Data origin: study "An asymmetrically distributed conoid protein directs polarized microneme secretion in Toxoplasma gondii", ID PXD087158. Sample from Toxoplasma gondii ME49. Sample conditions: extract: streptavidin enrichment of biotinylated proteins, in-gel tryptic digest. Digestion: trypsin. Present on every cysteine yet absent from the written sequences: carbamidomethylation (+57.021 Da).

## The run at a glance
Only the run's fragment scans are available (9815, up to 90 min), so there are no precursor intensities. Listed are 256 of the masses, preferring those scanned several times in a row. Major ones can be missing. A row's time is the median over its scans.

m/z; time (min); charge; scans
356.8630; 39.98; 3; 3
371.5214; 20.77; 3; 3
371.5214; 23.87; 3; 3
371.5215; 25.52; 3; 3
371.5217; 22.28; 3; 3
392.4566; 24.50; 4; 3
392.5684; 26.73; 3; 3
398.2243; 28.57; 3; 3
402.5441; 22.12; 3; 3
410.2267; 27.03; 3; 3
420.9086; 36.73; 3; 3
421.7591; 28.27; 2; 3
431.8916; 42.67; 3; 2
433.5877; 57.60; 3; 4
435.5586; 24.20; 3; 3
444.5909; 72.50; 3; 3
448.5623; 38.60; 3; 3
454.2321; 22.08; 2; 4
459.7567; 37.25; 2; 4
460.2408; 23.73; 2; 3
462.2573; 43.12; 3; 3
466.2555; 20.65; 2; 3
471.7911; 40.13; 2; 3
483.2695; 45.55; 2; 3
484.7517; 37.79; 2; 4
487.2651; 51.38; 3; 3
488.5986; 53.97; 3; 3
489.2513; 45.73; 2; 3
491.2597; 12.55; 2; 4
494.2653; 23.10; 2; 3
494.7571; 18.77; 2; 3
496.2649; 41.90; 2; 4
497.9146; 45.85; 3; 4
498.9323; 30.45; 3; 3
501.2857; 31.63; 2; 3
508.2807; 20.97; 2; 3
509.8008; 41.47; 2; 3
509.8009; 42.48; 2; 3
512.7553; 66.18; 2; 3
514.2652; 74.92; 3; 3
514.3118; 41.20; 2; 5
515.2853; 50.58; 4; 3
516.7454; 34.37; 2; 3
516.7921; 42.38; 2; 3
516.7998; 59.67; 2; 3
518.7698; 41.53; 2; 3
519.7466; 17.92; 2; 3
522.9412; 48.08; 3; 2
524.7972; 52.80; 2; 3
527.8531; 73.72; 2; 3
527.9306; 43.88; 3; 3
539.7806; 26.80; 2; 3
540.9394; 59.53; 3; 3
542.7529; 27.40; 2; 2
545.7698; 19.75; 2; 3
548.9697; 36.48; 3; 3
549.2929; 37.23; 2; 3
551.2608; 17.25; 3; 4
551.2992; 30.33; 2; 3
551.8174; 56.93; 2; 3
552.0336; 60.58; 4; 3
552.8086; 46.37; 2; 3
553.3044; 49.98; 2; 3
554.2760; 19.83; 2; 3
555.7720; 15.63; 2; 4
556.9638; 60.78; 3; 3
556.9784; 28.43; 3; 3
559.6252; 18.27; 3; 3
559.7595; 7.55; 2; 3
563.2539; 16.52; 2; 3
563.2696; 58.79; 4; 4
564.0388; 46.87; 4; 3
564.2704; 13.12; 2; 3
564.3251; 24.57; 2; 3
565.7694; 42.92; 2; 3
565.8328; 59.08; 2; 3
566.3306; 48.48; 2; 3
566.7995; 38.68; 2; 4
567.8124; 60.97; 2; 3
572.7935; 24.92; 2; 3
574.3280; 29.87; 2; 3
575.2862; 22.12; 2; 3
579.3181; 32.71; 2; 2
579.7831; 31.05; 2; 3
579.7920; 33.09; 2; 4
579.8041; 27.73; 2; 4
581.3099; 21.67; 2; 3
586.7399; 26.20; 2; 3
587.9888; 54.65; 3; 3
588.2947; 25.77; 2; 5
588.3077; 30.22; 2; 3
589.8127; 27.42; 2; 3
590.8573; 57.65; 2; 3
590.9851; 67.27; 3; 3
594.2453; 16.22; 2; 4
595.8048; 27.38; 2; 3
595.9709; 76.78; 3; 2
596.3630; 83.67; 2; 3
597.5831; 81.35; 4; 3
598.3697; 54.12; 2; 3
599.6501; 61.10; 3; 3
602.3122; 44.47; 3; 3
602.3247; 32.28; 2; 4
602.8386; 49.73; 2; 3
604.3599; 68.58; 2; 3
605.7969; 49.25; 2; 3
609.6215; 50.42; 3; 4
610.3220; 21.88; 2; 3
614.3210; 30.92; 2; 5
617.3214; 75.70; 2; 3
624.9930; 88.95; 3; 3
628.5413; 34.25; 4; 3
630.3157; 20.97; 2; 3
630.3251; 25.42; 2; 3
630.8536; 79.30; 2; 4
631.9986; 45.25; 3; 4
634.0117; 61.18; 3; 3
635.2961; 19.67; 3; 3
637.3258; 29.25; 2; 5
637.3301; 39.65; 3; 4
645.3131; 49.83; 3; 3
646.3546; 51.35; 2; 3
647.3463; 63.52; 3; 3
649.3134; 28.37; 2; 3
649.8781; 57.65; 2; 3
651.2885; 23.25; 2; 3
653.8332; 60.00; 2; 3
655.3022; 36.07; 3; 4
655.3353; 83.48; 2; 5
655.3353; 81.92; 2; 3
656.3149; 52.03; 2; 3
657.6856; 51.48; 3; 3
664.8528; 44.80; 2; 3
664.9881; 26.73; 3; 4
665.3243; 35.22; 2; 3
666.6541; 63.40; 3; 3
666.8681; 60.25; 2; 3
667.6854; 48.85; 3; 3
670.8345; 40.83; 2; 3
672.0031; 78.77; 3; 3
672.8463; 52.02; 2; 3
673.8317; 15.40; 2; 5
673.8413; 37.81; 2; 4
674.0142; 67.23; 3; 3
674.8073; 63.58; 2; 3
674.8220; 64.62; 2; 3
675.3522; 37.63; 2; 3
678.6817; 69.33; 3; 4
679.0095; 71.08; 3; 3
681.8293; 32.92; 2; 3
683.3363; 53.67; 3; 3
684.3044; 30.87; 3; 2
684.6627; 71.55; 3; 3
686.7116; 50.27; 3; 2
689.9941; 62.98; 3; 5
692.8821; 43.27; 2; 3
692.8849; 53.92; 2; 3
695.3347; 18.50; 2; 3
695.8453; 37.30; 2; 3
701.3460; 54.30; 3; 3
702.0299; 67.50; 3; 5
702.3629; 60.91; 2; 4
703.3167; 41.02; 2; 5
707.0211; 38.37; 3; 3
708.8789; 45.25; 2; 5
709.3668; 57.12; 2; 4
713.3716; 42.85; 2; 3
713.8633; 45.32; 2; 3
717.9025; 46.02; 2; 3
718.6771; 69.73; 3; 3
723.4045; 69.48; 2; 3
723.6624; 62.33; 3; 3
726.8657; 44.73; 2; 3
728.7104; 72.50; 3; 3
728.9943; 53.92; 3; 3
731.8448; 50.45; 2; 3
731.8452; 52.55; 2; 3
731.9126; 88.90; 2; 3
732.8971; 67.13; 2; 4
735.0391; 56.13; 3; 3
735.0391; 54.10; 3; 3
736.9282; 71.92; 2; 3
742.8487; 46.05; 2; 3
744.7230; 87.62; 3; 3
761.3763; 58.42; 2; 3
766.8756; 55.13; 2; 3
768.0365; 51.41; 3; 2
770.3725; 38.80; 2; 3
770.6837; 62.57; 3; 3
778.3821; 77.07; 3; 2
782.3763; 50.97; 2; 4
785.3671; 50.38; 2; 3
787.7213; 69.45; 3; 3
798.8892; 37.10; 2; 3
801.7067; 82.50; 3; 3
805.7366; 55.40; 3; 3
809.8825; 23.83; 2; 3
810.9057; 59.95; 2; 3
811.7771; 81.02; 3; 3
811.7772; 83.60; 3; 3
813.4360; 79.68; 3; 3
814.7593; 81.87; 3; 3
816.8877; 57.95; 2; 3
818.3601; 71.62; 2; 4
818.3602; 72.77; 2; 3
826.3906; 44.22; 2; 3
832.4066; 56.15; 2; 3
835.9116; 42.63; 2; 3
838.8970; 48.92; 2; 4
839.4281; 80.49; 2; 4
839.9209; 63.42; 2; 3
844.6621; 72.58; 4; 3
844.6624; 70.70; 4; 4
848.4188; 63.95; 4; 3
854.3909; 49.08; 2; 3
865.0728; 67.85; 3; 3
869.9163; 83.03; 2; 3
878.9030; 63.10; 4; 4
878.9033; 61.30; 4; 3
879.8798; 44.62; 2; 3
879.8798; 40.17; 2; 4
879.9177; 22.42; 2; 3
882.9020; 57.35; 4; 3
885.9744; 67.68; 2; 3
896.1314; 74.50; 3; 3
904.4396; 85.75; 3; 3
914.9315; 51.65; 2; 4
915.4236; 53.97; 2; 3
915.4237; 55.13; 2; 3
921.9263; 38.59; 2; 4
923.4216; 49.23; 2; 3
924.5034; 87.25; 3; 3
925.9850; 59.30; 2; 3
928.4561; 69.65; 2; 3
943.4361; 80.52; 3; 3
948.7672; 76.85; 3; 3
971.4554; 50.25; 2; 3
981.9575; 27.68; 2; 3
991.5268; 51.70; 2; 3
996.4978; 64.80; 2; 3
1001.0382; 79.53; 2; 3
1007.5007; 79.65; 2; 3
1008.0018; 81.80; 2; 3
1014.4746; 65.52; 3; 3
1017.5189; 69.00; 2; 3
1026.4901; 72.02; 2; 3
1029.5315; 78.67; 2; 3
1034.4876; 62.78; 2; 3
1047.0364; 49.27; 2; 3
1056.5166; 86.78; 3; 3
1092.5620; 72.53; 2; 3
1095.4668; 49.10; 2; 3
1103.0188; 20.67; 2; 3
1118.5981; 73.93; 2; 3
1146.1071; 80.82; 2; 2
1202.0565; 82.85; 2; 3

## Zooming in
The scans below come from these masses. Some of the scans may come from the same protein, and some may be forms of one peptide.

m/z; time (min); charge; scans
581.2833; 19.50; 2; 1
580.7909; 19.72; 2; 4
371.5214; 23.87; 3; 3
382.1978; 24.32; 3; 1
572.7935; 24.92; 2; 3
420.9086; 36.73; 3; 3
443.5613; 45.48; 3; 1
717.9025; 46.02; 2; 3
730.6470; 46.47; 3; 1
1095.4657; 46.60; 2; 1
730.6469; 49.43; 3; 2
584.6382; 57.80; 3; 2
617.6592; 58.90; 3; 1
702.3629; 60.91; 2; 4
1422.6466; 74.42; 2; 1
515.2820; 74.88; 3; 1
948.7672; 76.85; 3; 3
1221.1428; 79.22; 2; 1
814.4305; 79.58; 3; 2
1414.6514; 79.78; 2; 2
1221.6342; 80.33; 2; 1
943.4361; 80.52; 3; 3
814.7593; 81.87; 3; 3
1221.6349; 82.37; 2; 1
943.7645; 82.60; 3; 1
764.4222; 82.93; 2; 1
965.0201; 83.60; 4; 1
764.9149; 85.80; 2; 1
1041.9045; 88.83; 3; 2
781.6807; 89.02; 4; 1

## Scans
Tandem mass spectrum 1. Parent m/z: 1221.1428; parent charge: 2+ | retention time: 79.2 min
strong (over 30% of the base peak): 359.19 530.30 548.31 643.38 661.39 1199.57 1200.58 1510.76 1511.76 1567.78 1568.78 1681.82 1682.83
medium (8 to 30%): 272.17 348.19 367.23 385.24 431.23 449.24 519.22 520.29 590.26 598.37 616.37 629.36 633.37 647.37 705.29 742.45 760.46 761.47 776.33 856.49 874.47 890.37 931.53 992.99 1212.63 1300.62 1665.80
Suggested sequence: YLATVIVNGPLTPLVNADACPDK
Match confidence: very high, 99%
Protein: pyruvate carboxylase (TGME49_284190, S8F846)
Peak assignments:
mz,ion
359.19,y3+
519.22,y4+
590.26,y5+
705.29,y6+
776.33,y7+
890.37,y8+
1199.57,y11+
1300.62,y12+
1510.76,y14+
1567.78,y15+
1681.82,y16+
348.19,b3+
449.24,b4+
548.31,b5+
661.39,b6+
760.46,b7+
931.53,b9+
431.23,b4-H2O+
530.30,b5-H2O+
643.38,b6-H2O+
742.45,b7-H2O+
856.49,b8-H2O+
1212.63,parent-NH3++
385.24,LATV internal
1200.58,y11+ M+1
1511.76,y14+ M+1
1568.78,y15+ M+1

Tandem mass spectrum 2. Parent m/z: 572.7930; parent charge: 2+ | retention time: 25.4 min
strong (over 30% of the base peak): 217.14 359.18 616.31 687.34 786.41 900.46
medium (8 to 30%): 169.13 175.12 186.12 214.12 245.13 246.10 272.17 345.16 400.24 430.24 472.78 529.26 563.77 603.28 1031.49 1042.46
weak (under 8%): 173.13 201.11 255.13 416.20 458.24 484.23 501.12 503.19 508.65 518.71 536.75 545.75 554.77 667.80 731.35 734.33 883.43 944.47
Suggested sequence: IMNVASEGAPR
Match confidence: very high, 99%
Protein: pyruvate carboxylase (TGME49_284190, S8F846)
Peak assignments:
mz,ion
175.12,y1+
272.17,y2+
687.34,y7+
786.41,y8+
900.46,y9+
1031.49,y10+
245.13,b2+
359.18,b3+
458.24,b4+
883.43,y9-NH3+
217.14,a2+
186.12,NV-CO internal
214.12,NV internal
345.16,MNV internal
416.20,MNVA internal

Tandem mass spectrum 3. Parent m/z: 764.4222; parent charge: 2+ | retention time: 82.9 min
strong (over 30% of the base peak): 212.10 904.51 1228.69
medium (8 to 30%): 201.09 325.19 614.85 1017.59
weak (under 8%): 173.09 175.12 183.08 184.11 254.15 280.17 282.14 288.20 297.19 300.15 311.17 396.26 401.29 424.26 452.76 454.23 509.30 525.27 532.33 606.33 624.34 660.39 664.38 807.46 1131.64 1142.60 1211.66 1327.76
Suggested sequence: EAVPNIPFQMLLR
Match confidence: very high, 99%
Protein: pyruvate carboxylase (TGME49_284190, S8F846)
Peak assignments:
mz,ion
175.12,y1+
288.20,y2+
401.29,y3+
532.33,y4+
660.39,y5+
807.46,y6+
904.51,y7+
452.76,y7++
1017.59,y8+
509.30,y8++
1131.64,y9+
1228.69,y10+
614.85,y10++
1327.76,y11+
664.38,y11++
201.09,b2+
300.15,b3+
624.34,b6+
1211.66,y10-NH3+
183.08,b2-H2O+
282.14,b3-H2O+
606.33,b6-H2O+
173.09,a2+
184.11,PN-CO internal
212.10,PN internal
311.17,VPN internal
325.19,PNI internal
424.26,VPNI internal

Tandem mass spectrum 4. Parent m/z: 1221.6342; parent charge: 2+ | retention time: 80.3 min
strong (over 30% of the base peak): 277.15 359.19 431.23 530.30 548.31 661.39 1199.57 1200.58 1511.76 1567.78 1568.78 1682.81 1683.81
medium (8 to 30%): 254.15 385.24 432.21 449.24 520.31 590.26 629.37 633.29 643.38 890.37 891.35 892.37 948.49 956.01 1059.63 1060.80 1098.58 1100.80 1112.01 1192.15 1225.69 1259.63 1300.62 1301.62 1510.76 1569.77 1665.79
Relative to scan 1, the neutral mass is about 0.98 Da heavier. The peaks in common include scan 1's b6+, y3+, y5+, y8+, y11+, y12+, y14+ and y15+. Moved by the same mass: that scan's y16+ to 1682.81.
Suggested sequence: YLATVIVN(+0.98)GPLTPLVNADACPDK
Match confidence: high, 95%
Protein: pyruvate carboxylase (TGME49_284190, S8F846)
Peak assignments:
mz,ion
359.19,y3+
590.26,y5+
890.37,y8+
1199.57,y11+
1300.62,y12+
1510.76,y14+
1567.78,y15+
1682.81,y16+
277.15,b2+
449.24,b4+
548.31,b5+
661.39,b6+
1665.79,y16-NH3+
431.23,b4-H2O+
530.30,b5-H2O+
643.38,b6-H2O+
1225.69,b12-H2O+
520.31,a5+
385.24,LATV internal
1200.58,y11+ M+1
1301.62,y12+ M+1
1568.78,y15+ M+1
1683.81,y16+ M+1

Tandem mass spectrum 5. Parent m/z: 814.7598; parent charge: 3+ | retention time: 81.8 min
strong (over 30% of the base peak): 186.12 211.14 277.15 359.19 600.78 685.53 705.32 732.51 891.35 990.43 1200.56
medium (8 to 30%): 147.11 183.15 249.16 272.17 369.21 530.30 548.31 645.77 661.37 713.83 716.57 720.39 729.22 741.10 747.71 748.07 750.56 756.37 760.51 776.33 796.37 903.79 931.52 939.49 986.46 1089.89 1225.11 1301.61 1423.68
Same neutral mass as scan 4, in a different charge state. A modification may sit on another residue here, which would move the fragments between the two sites. The peaks in common include that scan's b2+, b5+ and y3+.
Suggested sequence: YLATVIVNGPLTPLVN(+0.98)ADACPDK
Match confidence: high, 90%
Protein: pyruvate carboxylase (TGME49_284190, S8F846)
Peak assignments:
mz,ion
147.11,y1+
359.19,y3+
776.33,y7+
891.35,y8+
990.43,y9+
1200.56,y11+
600.78,y11++
1301.61,y12+
756.37,y14++
277.15,b2+
548.31,b5+
931.52,b9+
530.30,b5-H2O+
249.16,a2+
183.15,PL-CO internal
211.14,PL internal
369.21,GPLT internal

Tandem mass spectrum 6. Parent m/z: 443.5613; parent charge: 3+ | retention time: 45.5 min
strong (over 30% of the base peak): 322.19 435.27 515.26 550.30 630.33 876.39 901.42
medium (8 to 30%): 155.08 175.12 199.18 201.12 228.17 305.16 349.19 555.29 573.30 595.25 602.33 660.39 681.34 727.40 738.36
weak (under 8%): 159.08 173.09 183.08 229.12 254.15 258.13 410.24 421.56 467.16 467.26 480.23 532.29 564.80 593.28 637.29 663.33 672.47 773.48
Suggested sequence: EAVKYGMDIFR
Match confidence: very high, 99%
Protein: pyruvate carboxylase (TGME49_284190, S8F846)
Peak assignments:
mz,ion
175.12,y1+
322.19,y2+
435.27,y3+
550.30,y4+
681.34,y5+
738.36,y6+
901.42,y7+
515.26,y8++
564.80,y9++
305.16,y2-NH3+
532.29,y4-H2O+
663.33,y5-H2O+
183.08,b2-H2O+
410.24,b4-H2O+
573.30,b5-H2O+
630.33,b6-H2O+
876.39,b8-H2O+
173.09,a2+
201.12,DI-CO internal
228.17,VK internal
229.12,DI internal
349.19,KYG internal
467.16,YGMD internal
480.23,KYGM internal

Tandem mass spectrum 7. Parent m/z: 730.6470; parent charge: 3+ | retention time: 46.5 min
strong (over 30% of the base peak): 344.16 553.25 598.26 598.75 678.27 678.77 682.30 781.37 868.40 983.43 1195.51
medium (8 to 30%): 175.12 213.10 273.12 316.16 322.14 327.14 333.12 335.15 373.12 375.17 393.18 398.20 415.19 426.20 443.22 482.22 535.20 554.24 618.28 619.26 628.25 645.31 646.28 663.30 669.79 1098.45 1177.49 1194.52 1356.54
Suggested sequence: GTNAVGYTACPDN(+0.98)SVEAFCR
Match confidence: very high, 99%
Protein: pyruvate carboxylase (TGME49_284190, S8F846)
Peak assignments:
mz,ion
175.12,y1+
335.15,y2+
482.22,y3+
682.30,y5+
781.37,y6+
868.40,y7+
983.43,y8+
1098.45,y9+
1195.51,y10+
598.26,y10++
678.27,y11++
273.12,b3+
344.16,b4+
443.22,b5+
663.30,b7+
1177.49,y10-H2O+
426.20,b5-NH3+
645.31,b7-H2O+
646.28,b7-NH3+
316.16,a4+
322.14,GYT internal
333.12,TAC internal
373.12,CPD internal
393.18,GYTA internal
678.77,y11++ M+1

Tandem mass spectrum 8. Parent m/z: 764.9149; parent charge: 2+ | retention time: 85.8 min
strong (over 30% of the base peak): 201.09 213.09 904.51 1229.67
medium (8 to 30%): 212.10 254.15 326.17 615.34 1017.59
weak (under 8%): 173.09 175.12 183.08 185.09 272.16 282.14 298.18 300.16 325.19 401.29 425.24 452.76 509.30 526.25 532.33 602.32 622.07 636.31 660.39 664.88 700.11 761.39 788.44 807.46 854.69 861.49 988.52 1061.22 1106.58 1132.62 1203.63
Relative to scan 3, the neutral mass is about 0.99 Da heavier. The peaks in common include scan 3's y3+, y4+, y5+, y6+, y7+, y7++, y8+ and y8++. Shifted by that mass, divided by the ion's charge: scan 3's y9+ to 1132.62, y10+ to 1229.67, y10++ to 615.34.
Suggested sequence: EAVPN(+0.98)IPFQMLLR
Match confidence: very high, 99%
Protein: pyruvate carboxylase (TGME49_284190, S8F846)
Peak assignments:
mz,ion
175.12,y1+
401.29,y3+
532.33,y4+
660.39,y5+
807.46,y6+
904.51,y7+
452.76,y7++
1017.59,y8+
509.30,y8++
1132.62,y9+
1229.67,y10+
615.34,y10++
201.09,b2+
300.16,b3+
183.08,b2-H2O+
282.14,b3-H2O+
173.09,a2+
272.16,a3+
185.09,PN(+0.98)-CO internal
213.09,PN(+0.98) internal
326.17,PN(+0.98)I internal
425.24,VPN(+0.98)I internal

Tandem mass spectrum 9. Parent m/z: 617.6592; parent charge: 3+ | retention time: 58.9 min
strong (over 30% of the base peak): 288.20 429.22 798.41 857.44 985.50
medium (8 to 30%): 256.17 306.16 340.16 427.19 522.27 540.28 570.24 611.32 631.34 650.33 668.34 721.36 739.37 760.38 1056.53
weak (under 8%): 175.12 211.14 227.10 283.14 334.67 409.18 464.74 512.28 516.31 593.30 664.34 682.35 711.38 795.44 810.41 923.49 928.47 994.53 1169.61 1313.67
Suggested sequence: AAIPGGAGSIAGAPEDLDLR
Match confidence: very high, 99%
Protein: pyruvate carboxylase (TGME49_284190, S8F846)
Peak assignments:
mz,ion
175.12,y1+
288.20,y2+
516.31,y4+
631.34,y5+
760.38,y6+
857.44,y7+
429.22,y7++
928.47,y8+
464.74,y8++
985.50,y9+
1056.53,y10+
1169.61,y11+
1313.67,y13+
721.36,y15++
798.41,y17++
256.17,b3+
682.35,b9+
795.44,b10+
923.49,b12+
994.53,b13+
664.34,b9-H2O+
211.14,IP internal
227.10,PE internal
283.14,PGGA internal
340.16,PGGAG internal
427.19,PGGAGS internal
570.24,PEDLD internal

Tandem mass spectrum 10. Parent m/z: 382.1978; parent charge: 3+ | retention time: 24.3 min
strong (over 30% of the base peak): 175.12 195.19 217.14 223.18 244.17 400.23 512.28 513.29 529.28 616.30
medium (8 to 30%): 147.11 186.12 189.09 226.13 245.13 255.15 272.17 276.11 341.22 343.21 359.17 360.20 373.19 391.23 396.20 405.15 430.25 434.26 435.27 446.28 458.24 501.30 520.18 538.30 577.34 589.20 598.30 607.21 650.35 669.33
Same neutral mass as scan 2, in a different charge state. Shared peaks include scan 2's b2+, b3+, b4+, y1+ and y2+.
Suggested sequence: IMNVASEGAPR
Match confidence: very high, 99%
Protein: pyruvate carboxylase (TGME49_284190, S8F846)
Peak assignments:
mz,ion
175.12,y1+
272.17,y2+
343.21,y3+
400.23,y4+
245.13,b2+
359.17,b3+
458.24,b4+
529.28,b5+
255.15,y2-NH3+
669.33,y7-H2O+
598.30,b6-H2O+
217.14,a2+
430.25,a4+

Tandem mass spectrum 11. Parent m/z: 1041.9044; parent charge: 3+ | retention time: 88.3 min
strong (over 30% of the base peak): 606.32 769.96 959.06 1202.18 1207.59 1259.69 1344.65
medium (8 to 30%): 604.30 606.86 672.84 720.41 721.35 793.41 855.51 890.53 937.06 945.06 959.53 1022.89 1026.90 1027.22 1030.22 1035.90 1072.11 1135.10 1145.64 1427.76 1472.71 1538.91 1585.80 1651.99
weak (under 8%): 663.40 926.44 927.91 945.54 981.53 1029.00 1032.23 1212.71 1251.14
Suggested sequence: IRGVTTNIPFILNVLQHPEFLN(+0.98)GTATTR
Match confidence: high, 90%
Protein: pyruvate carboxylase (TGME49_284190, S8F846)
Peak assignments:
mz,ion
606.32,y6+
721.35,y7+
1207.59,y11+
604.30,y11++
1344.65,y12+
672.84,y12++
1472.71,y13+
1585.80,y14+
793.41,y14++
1135.10,y20++
1427.76,y26++
855.51,b8+
1212.71,b11+
606.86,b11++
663.40,b12++
1538.91,b14+
769.96,b14++
1651.99,b15+
890.53,b16++
959.06,b17++
1072.11,b19++
1145.64,b20++
1202.18,b21++
1259.69,b22++
1035.90,parent-H2O+++

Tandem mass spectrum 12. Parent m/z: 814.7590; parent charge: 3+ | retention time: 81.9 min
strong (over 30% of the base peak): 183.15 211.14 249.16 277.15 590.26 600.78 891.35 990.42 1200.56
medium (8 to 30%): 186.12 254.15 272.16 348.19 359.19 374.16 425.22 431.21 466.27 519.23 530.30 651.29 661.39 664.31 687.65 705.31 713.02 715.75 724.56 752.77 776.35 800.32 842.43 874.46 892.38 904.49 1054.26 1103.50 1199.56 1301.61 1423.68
The same neutral mass as scan 4, in a different charge state, but 2 min later. A modification may sit on another residue here, which would move the fragments between the two sites. The peaks in common include scan 4's b6+, y3+ and y5+.
Suggested sequence: YLATVIVNGPLTPLVN(+0.98)ADACPDK
Match confidence: high, 95%
Protein: pyruvate carboxylase (TGME49_284190, S8F846)
Peak assignments:
mz,ion
359.19,y3+
519.23,y4+
590.26,y5+
891.35,y8+
990.42,y9+
1103.50,y10+
1200.56,y11+
600.78,y11++
1301.61,y12+
348.19,b3+
661.39,b6+
530.30,b5-H2O+
249.16,a2+
211.14,PL internal
272.16,ATV internal

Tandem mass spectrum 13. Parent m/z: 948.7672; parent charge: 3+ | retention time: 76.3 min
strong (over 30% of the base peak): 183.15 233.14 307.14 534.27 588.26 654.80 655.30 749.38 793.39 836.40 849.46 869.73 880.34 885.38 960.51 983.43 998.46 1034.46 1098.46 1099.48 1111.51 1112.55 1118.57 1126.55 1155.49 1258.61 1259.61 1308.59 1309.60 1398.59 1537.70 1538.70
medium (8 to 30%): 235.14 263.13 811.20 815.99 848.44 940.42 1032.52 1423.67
Suggested sequence: FIDEHNELLFYDPLDM(+15.99)SSQNICK
Match confidence: high, 90%
Protein: pyruvate carboxylase (TGME49_284190, S8F846)
Peak assignments:
mz,ion
307.14,y2+
534.27,y4+
836.40,y7+
983.43,y8+
1098.46,y9+
1308.59,y11+
654.80,y11++
885.38,b7+
998.46,b8+
1258.61,b10+
1034.46,y9-CH4SO+
655.30,y11++ M+1
1259.61,b10+ M+1

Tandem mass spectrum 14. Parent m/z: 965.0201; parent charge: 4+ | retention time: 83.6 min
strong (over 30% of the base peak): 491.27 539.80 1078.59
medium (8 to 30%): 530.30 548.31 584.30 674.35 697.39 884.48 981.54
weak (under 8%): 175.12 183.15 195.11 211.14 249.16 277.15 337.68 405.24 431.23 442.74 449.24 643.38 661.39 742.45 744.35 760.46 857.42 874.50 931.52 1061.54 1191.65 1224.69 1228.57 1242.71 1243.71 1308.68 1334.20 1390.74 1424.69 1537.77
Relative to scan 1, the neutral mass is about 1415.78 Da heavier. Shared peaks include scan 1's b4+, b5+, b6+, b7+ and b9+.
Suggested sequence: YLATVIVNGPLTPLVNADACPDKTAAIPPPLPSSVER
Match confidence: high, 90%
Protein: pyruvate carboxylase (TGME49_284190, S8F846)
Peak assignments:
mz,ion
175.12,y1+
674.35,y6+
337.68,y6++
884.48,y8+
442.74,y8++
981.54,y9+
491.27,y9++
1078.59,y10+
539.80,y10++
277.15,b2+
449.24,b4+
548.31,b5+
661.39,b6+
760.46,b7+
874.50,b8+
931.52,b9+
1242.71,b12+
431.23,b4-H2O+
530.30,b5-H2O+
643.38,b6-H2O+
742.45,b7-H2O+
249.16,a2+
183.15,PL-CO internal
195.11,PP internal
211.14,PL internal
584.30,PDKTAA internal
1243.71,b12+ M+1

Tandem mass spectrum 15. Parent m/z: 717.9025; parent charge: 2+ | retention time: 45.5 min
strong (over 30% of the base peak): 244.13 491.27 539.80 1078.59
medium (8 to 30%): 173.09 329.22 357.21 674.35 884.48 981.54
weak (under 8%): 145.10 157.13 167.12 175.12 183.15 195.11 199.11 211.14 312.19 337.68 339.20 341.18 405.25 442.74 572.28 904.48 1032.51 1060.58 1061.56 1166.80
Against scan 14, this peptide measures about 2422.26 Da lighter. Recurring here: that scan's y1+, y6+, y8+, y8++, y9+, y9++, y10+ and y10++.
Suggested sequence: TAAIPPPLPSSVER
Match confidence: very high, 99%
Protein: pyruvate carboxylase (TGME49_284190, S8F846)
Peak assignments:
mz,ion
175.12,y1+
674.35,y6+
884.48,y8+
442.74,y8++
981.54,y9+
491.27,y9++
1078.59,y10+
539.80,y10++
173.09,b2+
244.13,b3+
357.21,b4+
1060.58,y10-H2O+
1061.56,y10-NH3+
339.20,b4-H2O+
145.10,a2+
329.22,a4+
167.12,PP-CO internal
183.15,IP-CO internal
195.11,PP internal
211.14,IP internal
405.25,IPPP internal

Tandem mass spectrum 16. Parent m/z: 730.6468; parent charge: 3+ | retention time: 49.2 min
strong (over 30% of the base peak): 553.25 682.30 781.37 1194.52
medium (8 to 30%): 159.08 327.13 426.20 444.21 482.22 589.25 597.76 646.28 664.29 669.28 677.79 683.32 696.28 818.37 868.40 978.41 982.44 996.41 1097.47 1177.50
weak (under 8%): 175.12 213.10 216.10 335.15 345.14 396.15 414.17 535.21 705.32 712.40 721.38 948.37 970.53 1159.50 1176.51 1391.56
The same precursor as scan 7, but 3 min later. A modification may sit on another residue here, which would move the fragments between the two sites. The peaks in common include that scan's y1+, y2+, y3+, y5+, y6+ and y7+.
Suggested sequence: GTN(+0.98)AVGYTACPDNSVEAFCR
Match confidence: high, 95%
Protein: pyruvate carboxylase (TGME49_284190, S8F846)
Peak assignments:
mz,ion
175.12,y1+
335.15,y2+
482.22,y3+
553.25,y4+
682.30,y5+
781.37,y6+
868.40,y7+
982.44,y8+
1097.47,y9+
1194.52,y10+
597.76,y10++
345.14,b4+
444.21,b5+
664.29,b7+
996.41,b10+
1176.51,y10-H2O+
1177.50,y10-NH3+
589.25,y10-NH3++
327.13,b4-H2O+
426.20,b5-H2O+
646.28,b7-H2O+
818.37,b9-H2O+
1391.56,b14-H2O+

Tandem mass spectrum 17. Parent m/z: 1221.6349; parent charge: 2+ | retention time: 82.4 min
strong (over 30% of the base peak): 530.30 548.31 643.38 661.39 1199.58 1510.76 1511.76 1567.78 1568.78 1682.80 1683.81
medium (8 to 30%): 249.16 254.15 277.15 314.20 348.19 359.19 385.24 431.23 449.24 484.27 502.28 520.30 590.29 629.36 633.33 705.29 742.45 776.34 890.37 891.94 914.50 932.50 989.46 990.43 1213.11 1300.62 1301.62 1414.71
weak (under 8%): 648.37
Same neutral mass as scan 12, at another charge. A modification may sit on another residue here, which would move the fragments between the two sites. The peaks in common include scan 12's b3+, b6+ and y3+.
Suggested sequence: YLATVIVN(+0.98)GPLTPLVNADACPDK
Match confidence: very high, 98%
Protein: pyruvate carboxylase (TGME49_284190, S8F846)
Peak assignments:
mz,ion
359.19,y3+
705.29,y6+
890.37,y8+
1199.58,y11+
1300.62,y12+
1510.76,y14+
1567.78,y15+
1682.80,y16+
277.15,b2+
348.19,b3+
449.24,b4+
548.31,b5+
661.39,b6+
932.50,b9+
431.23,b4-H2O+
530.30,b5-H2O+
643.38,b6-H2O+
742.45,b7-H2O+
914.50,b9-H2O+
249.16,a2+
1213.11,parent-NH3++
314.20,TVI internal
385.24,LATV internal
1301.62,y12+ M+1
1511.76,y14+ M+1
1568.78,y15+ M+1
1683.81,y16+ M+1

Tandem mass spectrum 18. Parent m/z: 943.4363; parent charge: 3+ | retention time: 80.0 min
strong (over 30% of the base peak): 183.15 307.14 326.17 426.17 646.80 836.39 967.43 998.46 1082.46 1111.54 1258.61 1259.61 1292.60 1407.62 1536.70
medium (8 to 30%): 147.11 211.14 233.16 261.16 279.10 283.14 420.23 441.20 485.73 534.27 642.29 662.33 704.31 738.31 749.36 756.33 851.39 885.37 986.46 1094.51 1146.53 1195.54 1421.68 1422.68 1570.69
Against scan 13, the neutral mass is about 15.99 Da lighter. Recurring here: scan 13's b7+, b8+, b10+, y2+, y4+ and y7+. Shifted by that mass, divided by the ion's charge: that scan's y8+ to 967.43, y9+ to 1082.46, y11+ to 1292.60, y11++ to 646.80.
Suggested sequence: FIDEHNELLFYDPLDMSSQNICK
Match confidence: very high, 99%
Protein: pyruvate carboxylase (TGME49_284190, S8F846)
Peak assignments:
mz,ion
147.11,y1+
307.14,y2+
420.23,y3+
534.27,y4+
662.33,y5+
749.36,y6+
836.39,y7+
967.43,y8+
1082.46,y9+
1195.54,y10+
1292.60,y11+
646.80,y11++
1407.62,y12+
704.31,y12++
1570.69,y13+
261.16,b2+
642.29,b5+
756.33,b6+
885.37,b7+
998.46,b8+
1111.54,b9+
1258.61,b10+
1421.68,b11+
1536.70,b12+
1094.51,b9-NH3+
233.16,a2+
183.15,PL-CO internal
211.14,PL internal
279.10,YD internal
326.17,DPL internal
426.17,FYD internal
441.20,DPLD internal
1259.61,b10+ M+1
1422.68,b11+ M+1

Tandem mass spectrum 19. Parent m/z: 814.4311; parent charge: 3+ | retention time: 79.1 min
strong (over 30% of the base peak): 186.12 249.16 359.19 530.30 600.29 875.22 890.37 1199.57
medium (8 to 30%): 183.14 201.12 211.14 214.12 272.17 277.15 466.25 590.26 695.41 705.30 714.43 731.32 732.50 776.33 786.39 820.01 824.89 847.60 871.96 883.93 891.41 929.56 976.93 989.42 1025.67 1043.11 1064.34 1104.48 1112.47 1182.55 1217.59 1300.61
Same neutral mass as scan 1, at another charge and at about the same time. Shared peaks include scan 1's y3+, y5+, y6+, y7+, y8+, y11+ and y12+.
Suggested sequence: YLATVIVNGPLTPLVNADACPDK
Match confidence: high, 90%
Protein: pyruvate carboxylase (TGME49_284190, S8F846)
Peak assignments:
mz,ion
359.19,y3+
590.26,y5+
705.30,y6+
776.33,y7+
890.37,y8+
989.42,y9+
1199.57,y11+
600.29,y11++
1300.61,y12+
277.15,b2+
1182.55,y11-NH3+
530.30,b5-H2O+
249.16,a2+
211.14,PL internal
214.12,VN internal

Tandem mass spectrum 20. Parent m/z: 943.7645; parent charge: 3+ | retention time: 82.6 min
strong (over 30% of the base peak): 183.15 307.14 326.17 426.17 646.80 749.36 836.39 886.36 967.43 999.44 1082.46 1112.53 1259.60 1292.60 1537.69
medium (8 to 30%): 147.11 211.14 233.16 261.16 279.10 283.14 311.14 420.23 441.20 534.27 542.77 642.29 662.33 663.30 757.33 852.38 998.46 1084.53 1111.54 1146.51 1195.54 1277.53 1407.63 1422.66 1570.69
Against scan 18, this peptide measures about 0.98 Da heavier. The peaks in common include that scan's y7+, y8+, y9+, y10+, y11+, y11++, y12+ and y13+. Shifted by that mass: that scan's b7+ to 886.36, b8+ to 999.44, b9+ to 1112.53, b10+ to 1259.60, b11+ to 1422.66.
Suggested sequence: FIDEHN(+0.98)ELLFYDPLDMSSQNICK
Match confidence: very high, 98%
Protein: pyruvate carboxylase (TGME49_284190, S8F846)
Peak assignments:
mz,ion
147.11,y1+
307.14,y2+
420.23,y3+
534.27,y4+
662.33,y5+
749.36,y6+
836.39,y7+
967.43,y8+
1082.46,y9+
1195.54,y10+
1292.60,y11+
646.80,y11++
1407.63,y12+
1570.69,y13+
261.16,b2+
642.29,b5+
886.36,b7+
999.44,b8+
1112.53,b9+
1259.60,b10+
1422.66,b11+
1537.69,b12+
233.16,a2+
1084.53,a9+
183.15,PL-CO internal
211.14,PL internal
283.14,FY-CO internal
311.14,FY internal
326.17,DPL internal
426.17,FYD internal
441.20,DPLD internal

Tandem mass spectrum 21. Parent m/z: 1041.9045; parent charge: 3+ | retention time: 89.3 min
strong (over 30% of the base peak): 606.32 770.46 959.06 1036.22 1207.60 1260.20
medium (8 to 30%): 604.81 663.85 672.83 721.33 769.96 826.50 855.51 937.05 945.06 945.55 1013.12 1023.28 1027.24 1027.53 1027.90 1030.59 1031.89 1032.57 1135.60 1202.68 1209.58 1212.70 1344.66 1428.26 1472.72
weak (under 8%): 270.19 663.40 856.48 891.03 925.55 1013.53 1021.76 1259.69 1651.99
The same precursor as scan 11. Shared peaks include scan 11's b15+, b17++, b22++, y6+, y11+, y12+, y12++ and y13+.
Suggested sequence: IRGVTTNIPFILNVLQHPEFLN(+0.98)GTATTR
Match confidence: moderate, 80%
Protein: pyruvate carboxylase (TGME49_284190, S8F846), if the peptide is right
Peak assignments:
mz,ion
606.32,y6+
1207.60,y11+
1344.66,y12+
672.83,y12++
1472.72,y13+
270.19,b2+
855.51,b8+
663.40,b12++
769.96,b14++
1651.99,b15+
826.50,b15++
959.06,b17++
1259.69,b22++
1036.22,parent-NH3+++
770.46,b14++ M+1

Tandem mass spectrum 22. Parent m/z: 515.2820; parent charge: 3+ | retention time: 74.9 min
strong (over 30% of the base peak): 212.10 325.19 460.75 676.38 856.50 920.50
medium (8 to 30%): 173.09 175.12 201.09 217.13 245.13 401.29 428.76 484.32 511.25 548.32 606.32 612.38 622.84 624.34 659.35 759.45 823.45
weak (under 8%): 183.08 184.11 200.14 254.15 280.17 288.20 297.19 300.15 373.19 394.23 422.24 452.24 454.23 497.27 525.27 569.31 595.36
Against scan 3, the neutral mass is about 15.99 Da heavier. Shared peaks include that scan's b2+, b3+, b6+, y1+, y2+ and y3+. Shifted by that mass, divided by the ion's charge: scan 3's y4+ to 548.32, y5+ to 676.38, y6+ to 823.45, y7+ to 920.50, y7++ to 460.75.
Suggested sequence: EAVPNIPFQM(+15.99)LLR
Match confidence: very high, 99%
Protein: pyruvate carboxylase (TGME49_284190, S8F846)
Peak assignments:
mz,ion
175.12,y1+
288.20,y2+
401.29,y3+
548.32,y4+
676.38,y5+
823.45,y6+
920.50,y7+
460.75,y7++
622.84,y10++
201.09,b2+
300.15,b3+
511.25,b5+
624.34,b6+
484.32,y4-CH4SO+
612.38,y5-CH4SO+
659.35,y5-NH3+
759.45,y6-CH4SO+
856.50,y7-CH4SO+
428.76,y7-CH4SO++
452.24,y7-NH3++
183.08,b2-H2O+
606.32,b6-H2O+
173.09,a2+
184.11,PN-CO internal
212.10,PN internal
217.13,PF-CO internal
245.13,PF internal
325.19,PNI internal
373.19,PFQ internal
422.24,PNIP internal
569.31,PNIPF internal

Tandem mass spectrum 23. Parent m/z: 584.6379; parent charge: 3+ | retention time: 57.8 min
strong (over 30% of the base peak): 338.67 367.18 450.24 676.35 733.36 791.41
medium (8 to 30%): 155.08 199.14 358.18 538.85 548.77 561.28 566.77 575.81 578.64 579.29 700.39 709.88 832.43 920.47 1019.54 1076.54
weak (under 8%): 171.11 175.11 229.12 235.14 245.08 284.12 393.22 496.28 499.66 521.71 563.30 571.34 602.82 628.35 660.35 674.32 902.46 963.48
Suggested sequence: GYKTLLDEVGPEGFAR
Match confidence: high, 90%
Protein: pyruvate carboxylase (TGME49_284190, S8F846)
Peak assignments:
mz,ion
393.22,y3+
450.24,y4+
579.29,y5+
338.67,y6++
733.36,y7+
367.18,y7++
832.43,y8+
920.47,b8+
1019.54,b9+
561.28,y5-H2O+
358.18,y7-H2O++
902.46,b8-H2O+
578.64,parent-H2O+++
155.08,GP internal
229.12,LD internal
284.12,GPE internal

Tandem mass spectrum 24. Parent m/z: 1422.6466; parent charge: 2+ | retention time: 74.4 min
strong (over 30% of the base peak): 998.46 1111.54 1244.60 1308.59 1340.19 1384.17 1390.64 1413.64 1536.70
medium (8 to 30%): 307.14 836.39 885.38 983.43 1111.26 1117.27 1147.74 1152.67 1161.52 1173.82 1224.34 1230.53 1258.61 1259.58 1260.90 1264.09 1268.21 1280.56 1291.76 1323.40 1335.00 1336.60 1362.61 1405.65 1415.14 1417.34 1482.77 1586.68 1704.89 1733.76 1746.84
The same neutral mass as scan 13, in a different charge state, but 2 min earlier. The peaks in common include scan 13's b7+, b8+, b10+, y2+, y7+, y8+ and y11+.
Suggested sequence: FIDEHNELLFYDPLDM(+15.99)SSQNICK
Match confidence: high, 90%
Protein: pyruvate carboxylase (TGME49_284190, S8F846)
Peak assignments:
mz,ion
307.14,y2+
836.39,y7+
983.43,y8+
1308.59,y11+
1586.68,y13+
1733.76,y14+
885.38,b7+
998.46,b8+
1111.54,b9+
1258.61,b10+
1536.70,b12+
1746.84,b14+
1244.60,y11-CH4SO+
1161.52,y19-H2O++
1390.64,parent-CH4SO++
1413.64,parent-H2O++

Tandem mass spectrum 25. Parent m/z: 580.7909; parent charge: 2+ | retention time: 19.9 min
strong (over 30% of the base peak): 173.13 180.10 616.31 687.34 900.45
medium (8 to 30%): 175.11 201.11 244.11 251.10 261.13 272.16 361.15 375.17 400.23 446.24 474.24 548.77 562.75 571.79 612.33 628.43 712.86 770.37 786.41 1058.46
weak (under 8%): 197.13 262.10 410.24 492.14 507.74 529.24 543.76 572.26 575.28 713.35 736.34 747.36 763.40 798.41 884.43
Compared with scan 10, the neutral mass is about 16.00 Da heavier. Recurring here: scan 10's y4+. Shifted by that mass: scan 10's b2+ to 261.13, b3+ to 375.17, b4+ to 474.24.
Suggested sequence: IM(+15.99)NVASEGAPR
Match confidence: very high, 99%
Protein: pyruvate carboxylase (TGME49_284190, S8F846)
Peak assignments:
mz,ion
400.23,y4+
616.31,y6+
687.34,y7+
786.41,y8+
900.45,y9+
261.13,b2+
375.17,b3+
474.24,b4+
197.13,b2-CH4SO+
410.24,b4-CH4SO+
361.15,M(+15.99)NV internal

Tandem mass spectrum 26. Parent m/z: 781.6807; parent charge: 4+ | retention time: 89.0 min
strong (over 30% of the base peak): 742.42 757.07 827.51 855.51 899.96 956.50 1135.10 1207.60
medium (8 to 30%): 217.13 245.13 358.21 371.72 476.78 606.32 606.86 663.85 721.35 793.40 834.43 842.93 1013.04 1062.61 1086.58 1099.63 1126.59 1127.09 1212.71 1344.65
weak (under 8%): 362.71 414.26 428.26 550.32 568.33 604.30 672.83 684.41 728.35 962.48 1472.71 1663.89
The same neutral mass as scan 11, at another charge. Recurring here: that scan's y7+, y11+, y11++, y12+, y12++, y13+, y14++ and y20++.
Suggested sequence: IRGVTTNIPFILNVLQHPEFLN(+0.98)GTATTR
Match confidence: very high, 99%
Protein: pyruvate carboxylase (TGME49_284190, S8F846)
Peak assignments:
mz,ion
606.32,y6+
721.35,y7+
834.43,y8+
1207.60,y11+
604.30,y11++
1344.65,y12+
672.83,y12++
1472.71,y13+
793.40,y14++
842.93,y15++
899.96,y16++
956.50,y17++
1013.04,y18++
1086.58,y19++
1135.10,y20++
757.07,y20+++
742.42,b7+
371.72,b7++
855.51,b8+
428.26,b8++
476.78,b9++
1099.63,b10+
550.32,b10++
1212.71,b11+
606.86,b11++
728.35,y13-NH3++
1126.59,y20-NH3++
362.71,b7-H2O++
827.51,a8+
217.13,PF-CO internal
245.13,PF internal
358.21,IPF internal
684.41,PFILNV internal
1127.09,y20-NH3++ M+1

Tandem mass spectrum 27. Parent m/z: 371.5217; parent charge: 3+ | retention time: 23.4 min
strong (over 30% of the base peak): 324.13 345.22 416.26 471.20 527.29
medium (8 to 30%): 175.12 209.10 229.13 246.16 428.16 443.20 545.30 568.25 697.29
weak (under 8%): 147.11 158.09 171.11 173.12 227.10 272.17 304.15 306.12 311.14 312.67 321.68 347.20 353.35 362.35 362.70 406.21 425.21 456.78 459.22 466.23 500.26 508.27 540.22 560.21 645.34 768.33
Suggested sequence: AHDFPEAVAR
Match confidence: very high, 99%
Protein: pyruvate carboxylase (TGME49_284190, S8F846)
Peak assignments:
mz,ion
175.12,y1+
246.16,y2+
345.22,y3+
173.12,y3++
416.26,y4+
545.30,y5+
321.68,y6++
209.10,b2+
324.13,b3+
471.20,b4+
568.25,b5+
697.29,b6+
768.33,b7+
158.09,y1-NH3+
229.13,y2-NH3+
527.29,y5-H2O+
312.67,y6-H2O++
306.12,b3-H2O+
443.20,a4+
171.11,AV internal
227.10,PE internal

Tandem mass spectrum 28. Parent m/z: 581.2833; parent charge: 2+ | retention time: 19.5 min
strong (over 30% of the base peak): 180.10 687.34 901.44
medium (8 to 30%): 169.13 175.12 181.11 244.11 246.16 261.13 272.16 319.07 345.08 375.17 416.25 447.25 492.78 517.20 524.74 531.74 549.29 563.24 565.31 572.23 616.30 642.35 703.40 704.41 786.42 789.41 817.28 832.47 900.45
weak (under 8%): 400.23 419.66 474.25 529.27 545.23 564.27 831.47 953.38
Compared with scan 25, this peptide measures about 0.98 Da heavier. Recurring here: that scan's b2+, y4+, y6+, y7+ and y8+. Shifted by that mass: that scan's y9+ to 901.44.
Suggested sequence: IM(+15.99)N(+0.98)VASEGAPR
Match confidence: high, 95%
Protein: pyruvate carboxylase (TGME49_284190, S8F846)
Peak assignments:
mz,ion
175.12,y1+
400.23,y4+
529.27,y5+
616.30,y6+
687.34,y7+
786.42,y8+
901.44,y9+
524.74,y10++
261.13,b2+

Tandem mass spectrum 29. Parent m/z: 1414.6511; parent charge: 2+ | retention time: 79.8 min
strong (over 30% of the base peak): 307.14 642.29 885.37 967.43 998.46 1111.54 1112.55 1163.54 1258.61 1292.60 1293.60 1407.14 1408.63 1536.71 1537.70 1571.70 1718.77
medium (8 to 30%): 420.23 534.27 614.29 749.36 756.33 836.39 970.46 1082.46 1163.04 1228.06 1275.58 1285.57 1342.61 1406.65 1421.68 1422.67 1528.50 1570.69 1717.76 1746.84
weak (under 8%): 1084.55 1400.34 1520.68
The same neutral mass as scan 18, in a different charge state and at about the same time. The peaks in common include that scan's y3+, y4+, y6+, y7+, y8+, y9+, y11+ and y13+.
Suggested sequence: FIDEHNELLFYDPLDMSSQNICK
Match confidence: very high, 99%
Protein: pyruvate carboxylase (TGME49_284190, S8F846)
Peak assignments:
mz,ion
307.14,y2+
420.23,y3+
534.27,y4+
749.36,y6+
836.39,y7+
967.43,y8+
1082.46,y9+
1292.60,y11+
1570.69,y13+
1717.76,y14+
642.29,b5+
756.33,b6+
885.37,b7+
998.46,b8+
1111.54,b9+
1258.61,b10+
1421.68,b11+
1536.71,b12+
1746.84,b14+
1275.58,y11-NH3+
614.29,a5+
970.46,a8+
1112.55,b9+ M+1
1293.60,y11+ M+1
1422.67,b11+ M+1
1571.70,y13+ M+1
1718.77,y14+ M+1

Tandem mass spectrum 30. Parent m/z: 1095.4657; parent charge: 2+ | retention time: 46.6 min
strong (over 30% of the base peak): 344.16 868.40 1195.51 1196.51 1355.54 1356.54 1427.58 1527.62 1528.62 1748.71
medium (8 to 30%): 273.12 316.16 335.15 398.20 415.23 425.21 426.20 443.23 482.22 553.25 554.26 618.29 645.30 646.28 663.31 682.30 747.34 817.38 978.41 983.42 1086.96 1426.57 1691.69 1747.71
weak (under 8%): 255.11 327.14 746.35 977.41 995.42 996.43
The same neutral mass as scan 16, at another charge, but 3 min earlier. A modification may sit on another residue here, which would move the fragments between the two sites. Shared peaks include scan 16's y2+, y3+, y5+ and y7+.
Suggested sequence: GTNAVGYTACPDN(+0.98)SVEAFCR
Match confidence: very high, 99%
Protein: pyruvate carboxylase (TGME49_284190, S8F846)
Peak assignments:
mz,ion
335.15,y2+
482.22,y3+
682.30,y5+
868.40,y7+
983.42,y8+
1195.51,y10+
1355.54,y11+
1426.57,y12+
1527.62,y13+
1747.71,y15+
273.12,b3+
344.16,b4+
443.23,b5+
663.31,b7+
995.42,b10+
255.11,b3-H2O+
425.21,b5-H2O+
426.20,b5-NH3+
645.30,b7-H2O+
646.28,b7-NH3+
746.35,b8-H2O+
817.38,b9-H2O+
977.41,b10-H2O+
1691.69,b17-NH3+
316.16,a4+
415.23,a5+
996.43,b10+ M+1
1196.51,y10+ M+1
1356.54,y11+ M+1
1528.62,y13+ M+1

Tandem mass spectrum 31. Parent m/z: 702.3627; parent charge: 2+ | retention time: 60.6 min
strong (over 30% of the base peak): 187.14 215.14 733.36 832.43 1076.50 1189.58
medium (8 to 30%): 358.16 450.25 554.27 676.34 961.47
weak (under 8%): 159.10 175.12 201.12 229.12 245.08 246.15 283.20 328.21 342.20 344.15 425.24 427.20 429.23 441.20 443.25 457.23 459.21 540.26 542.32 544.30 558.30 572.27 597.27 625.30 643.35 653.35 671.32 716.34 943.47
Against scan 23, this peptide measures about 348.18 Da lighter. Shared peaks include that scan's y4+, y7+ and y8+.
Suggested sequence: TLLDEVGPEGFAR
Match confidence: very high, 99%
Protein: pyruvate carboxylase (TGME49_284190, S8F846)
Peak assignments:
mz,ion
175.12,y1+
246.15,y2+
450.25,y4+
676.34,y6+
733.36,y7+
832.43,y8+
961.47,y9+
1076.50,y10+
1189.58,y11+
215.14,b2+
443.25,b4+
716.34,y7-NH3+
943.47,y9-H2O+
425.24,b4-H2O+
653.35,b6-H2O+
187.14,a2+
201.12,LD-CO internal
229.12,LD internal
342.20,LLD internal
358.16,LDE internal
457.23,LDEV internal

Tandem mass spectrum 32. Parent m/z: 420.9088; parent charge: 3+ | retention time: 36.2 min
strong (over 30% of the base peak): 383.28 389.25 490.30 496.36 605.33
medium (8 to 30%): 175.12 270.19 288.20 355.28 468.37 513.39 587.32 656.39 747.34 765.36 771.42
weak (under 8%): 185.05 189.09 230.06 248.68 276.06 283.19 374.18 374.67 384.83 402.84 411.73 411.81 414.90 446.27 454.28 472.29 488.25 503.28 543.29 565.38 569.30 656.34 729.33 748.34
Suggested sequence: RLLLCDTTLR
Match confidence: very high, 99%
Protein: pyruvate carboxylase (TGME49_284190, S8F846)
Peak assignments:
mz,ion
175.12,y1+
288.20,y2+
389.25,y3+
490.30,y4+
605.33,y5+
765.36,y6+
270.19,b2+
383.28,b3+
496.36,b4+
248.68,b4++
656.39,b5+
771.42,b6+
472.29,y4-H2O+
587.32,y5-H2O+
747.34,y6-H2O+
748.34,y6-NH3+
374.18,y6-H2O++
374.67,y6-NH3++
355.28,a3+
468.37,a4+
414.90,parent-H2O+++
276.06,CD internal

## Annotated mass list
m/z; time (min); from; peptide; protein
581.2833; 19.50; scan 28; IM(+15.99)N(+0.98)VASEGAPR; pyruvate carboxylase (S8F846)
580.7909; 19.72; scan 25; IM(+15.99)NVASEGAPR; pyruvate carboxylase (S8F846)
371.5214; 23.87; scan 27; AHDFPEAVAR; pyruvate carboxylase (S8F846)
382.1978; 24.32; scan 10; IMNVASEGAPR; pyruvate carboxylase (S8F846)
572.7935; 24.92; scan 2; IMNVASEGAPR; pyruvate carboxylase (S8F846)
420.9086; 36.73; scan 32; RLLLCDTTLR; pyruvate carboxylase (S8F846)
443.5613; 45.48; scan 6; EAVKYGMDIFR; pyruvate carboxylase (S8F846)
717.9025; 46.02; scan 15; TAAIPPPLPSSVER; pyruvate carboxylase (S8F846)
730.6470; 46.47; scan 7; GTNAVGYTACPDN(+0.98)SVEAFCR; pyruvate carboxylase (S8F846)
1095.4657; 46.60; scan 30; GTNAVGYTACPDN(+0.98)SVEAFCR; pyruvate carboxylase (S8F846)
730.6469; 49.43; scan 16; GTN(+0.98)AVGYTACPDNSVEAFCR; pyruvate carboxylase (S8F846)
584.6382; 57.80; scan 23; GYKTLLDEVGPEGFAR; pyruvate carboxylase (S8F846)
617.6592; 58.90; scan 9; AAIPGGAGSIAGAPEDLDLR; pyruvate carboxylase (S8F846)
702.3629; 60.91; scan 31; TLLDEVGPEGFAR; pyruvate carboxylase (S8F846)
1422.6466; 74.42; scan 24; FIDEHNELLFYDPLDM(+15.99)SSQNICK; pyruvate carboxylase (S8F846)
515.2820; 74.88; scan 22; EAVPNIPFQM(+15.99)LLR; pyruvate carboxylase (S8F846)
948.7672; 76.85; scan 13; FIDEHNELLFYDPLDM(+15.99)SSQNICK; pyruvate carboxylase (S8F846)
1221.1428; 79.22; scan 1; YLATVIVNGPLTPLVNADACPDK; pyruvate carboxylase (S8F846)
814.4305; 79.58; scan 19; YLATVIVNGPLTPLVNADACPDK; pyruvate carboxylase (S8F846)
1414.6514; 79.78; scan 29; FIDEHNELLFYDPLDMSSQNICK; pyruvate carboxylase (S8F846)
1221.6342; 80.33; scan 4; YLATVIVN(+0.98)GPLTPLVNADACPDK; pyruvate carboxylase (S8F846)
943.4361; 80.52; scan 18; FIDEHNELLFYDPLDMSSQNICK; pyruvate carboxylase (S8F846)
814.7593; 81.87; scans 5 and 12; YLATVIVNGPLTPLVN(+0.98)ADACPDK; pyruvate carboxylase (S8F846)
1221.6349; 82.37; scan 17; YLATVIVN(+0.98)GPLTPLVNADACPDK; pyruvate carboxylase (S8F846)
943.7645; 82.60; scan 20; FIDEHN(+0.98)ELLFYDPLDMSSQNICK; pyruvate carboxylase (S8F846)
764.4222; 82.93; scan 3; EAVPNIPFQMLLR; pyruvate carboxylase (S8F846)
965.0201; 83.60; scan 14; YLATVIVNGPLTPLVNADACPDKTAAIPPPLPSSVER; pyruvate carboxylase (S8F846)
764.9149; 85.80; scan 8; EAVPN(+0.98)IPFQMLLR; pyruvate carboxylase (S8F846)
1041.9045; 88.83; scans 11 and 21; IRGVTTNIPFILNVLQHPEFLN(+0.98)GTATTR; pyruvate carboxylase (S8F846)
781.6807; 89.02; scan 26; IRGVTTNIPFILNVLQHPEFLN(+0.98)GTATTR; pyruvate carboxylase (S8F846)

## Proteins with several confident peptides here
- Scans 1, 2, 3, 4, 5, 6, 7, 8, 9, 10, 11, 12, 13, 14, 15, 16, 17, 18, 19, 20, 22, 23, 24, 25, 26, 27, 28, 29, 30, 31 and 32: 14 peptides of pyruvate carboxylase (TGME49_284190, S8F846). These scans cover residues 616-625, 635-769, 776-785 and 846-889 of its 1391 residues. Scan 21 may belong here too.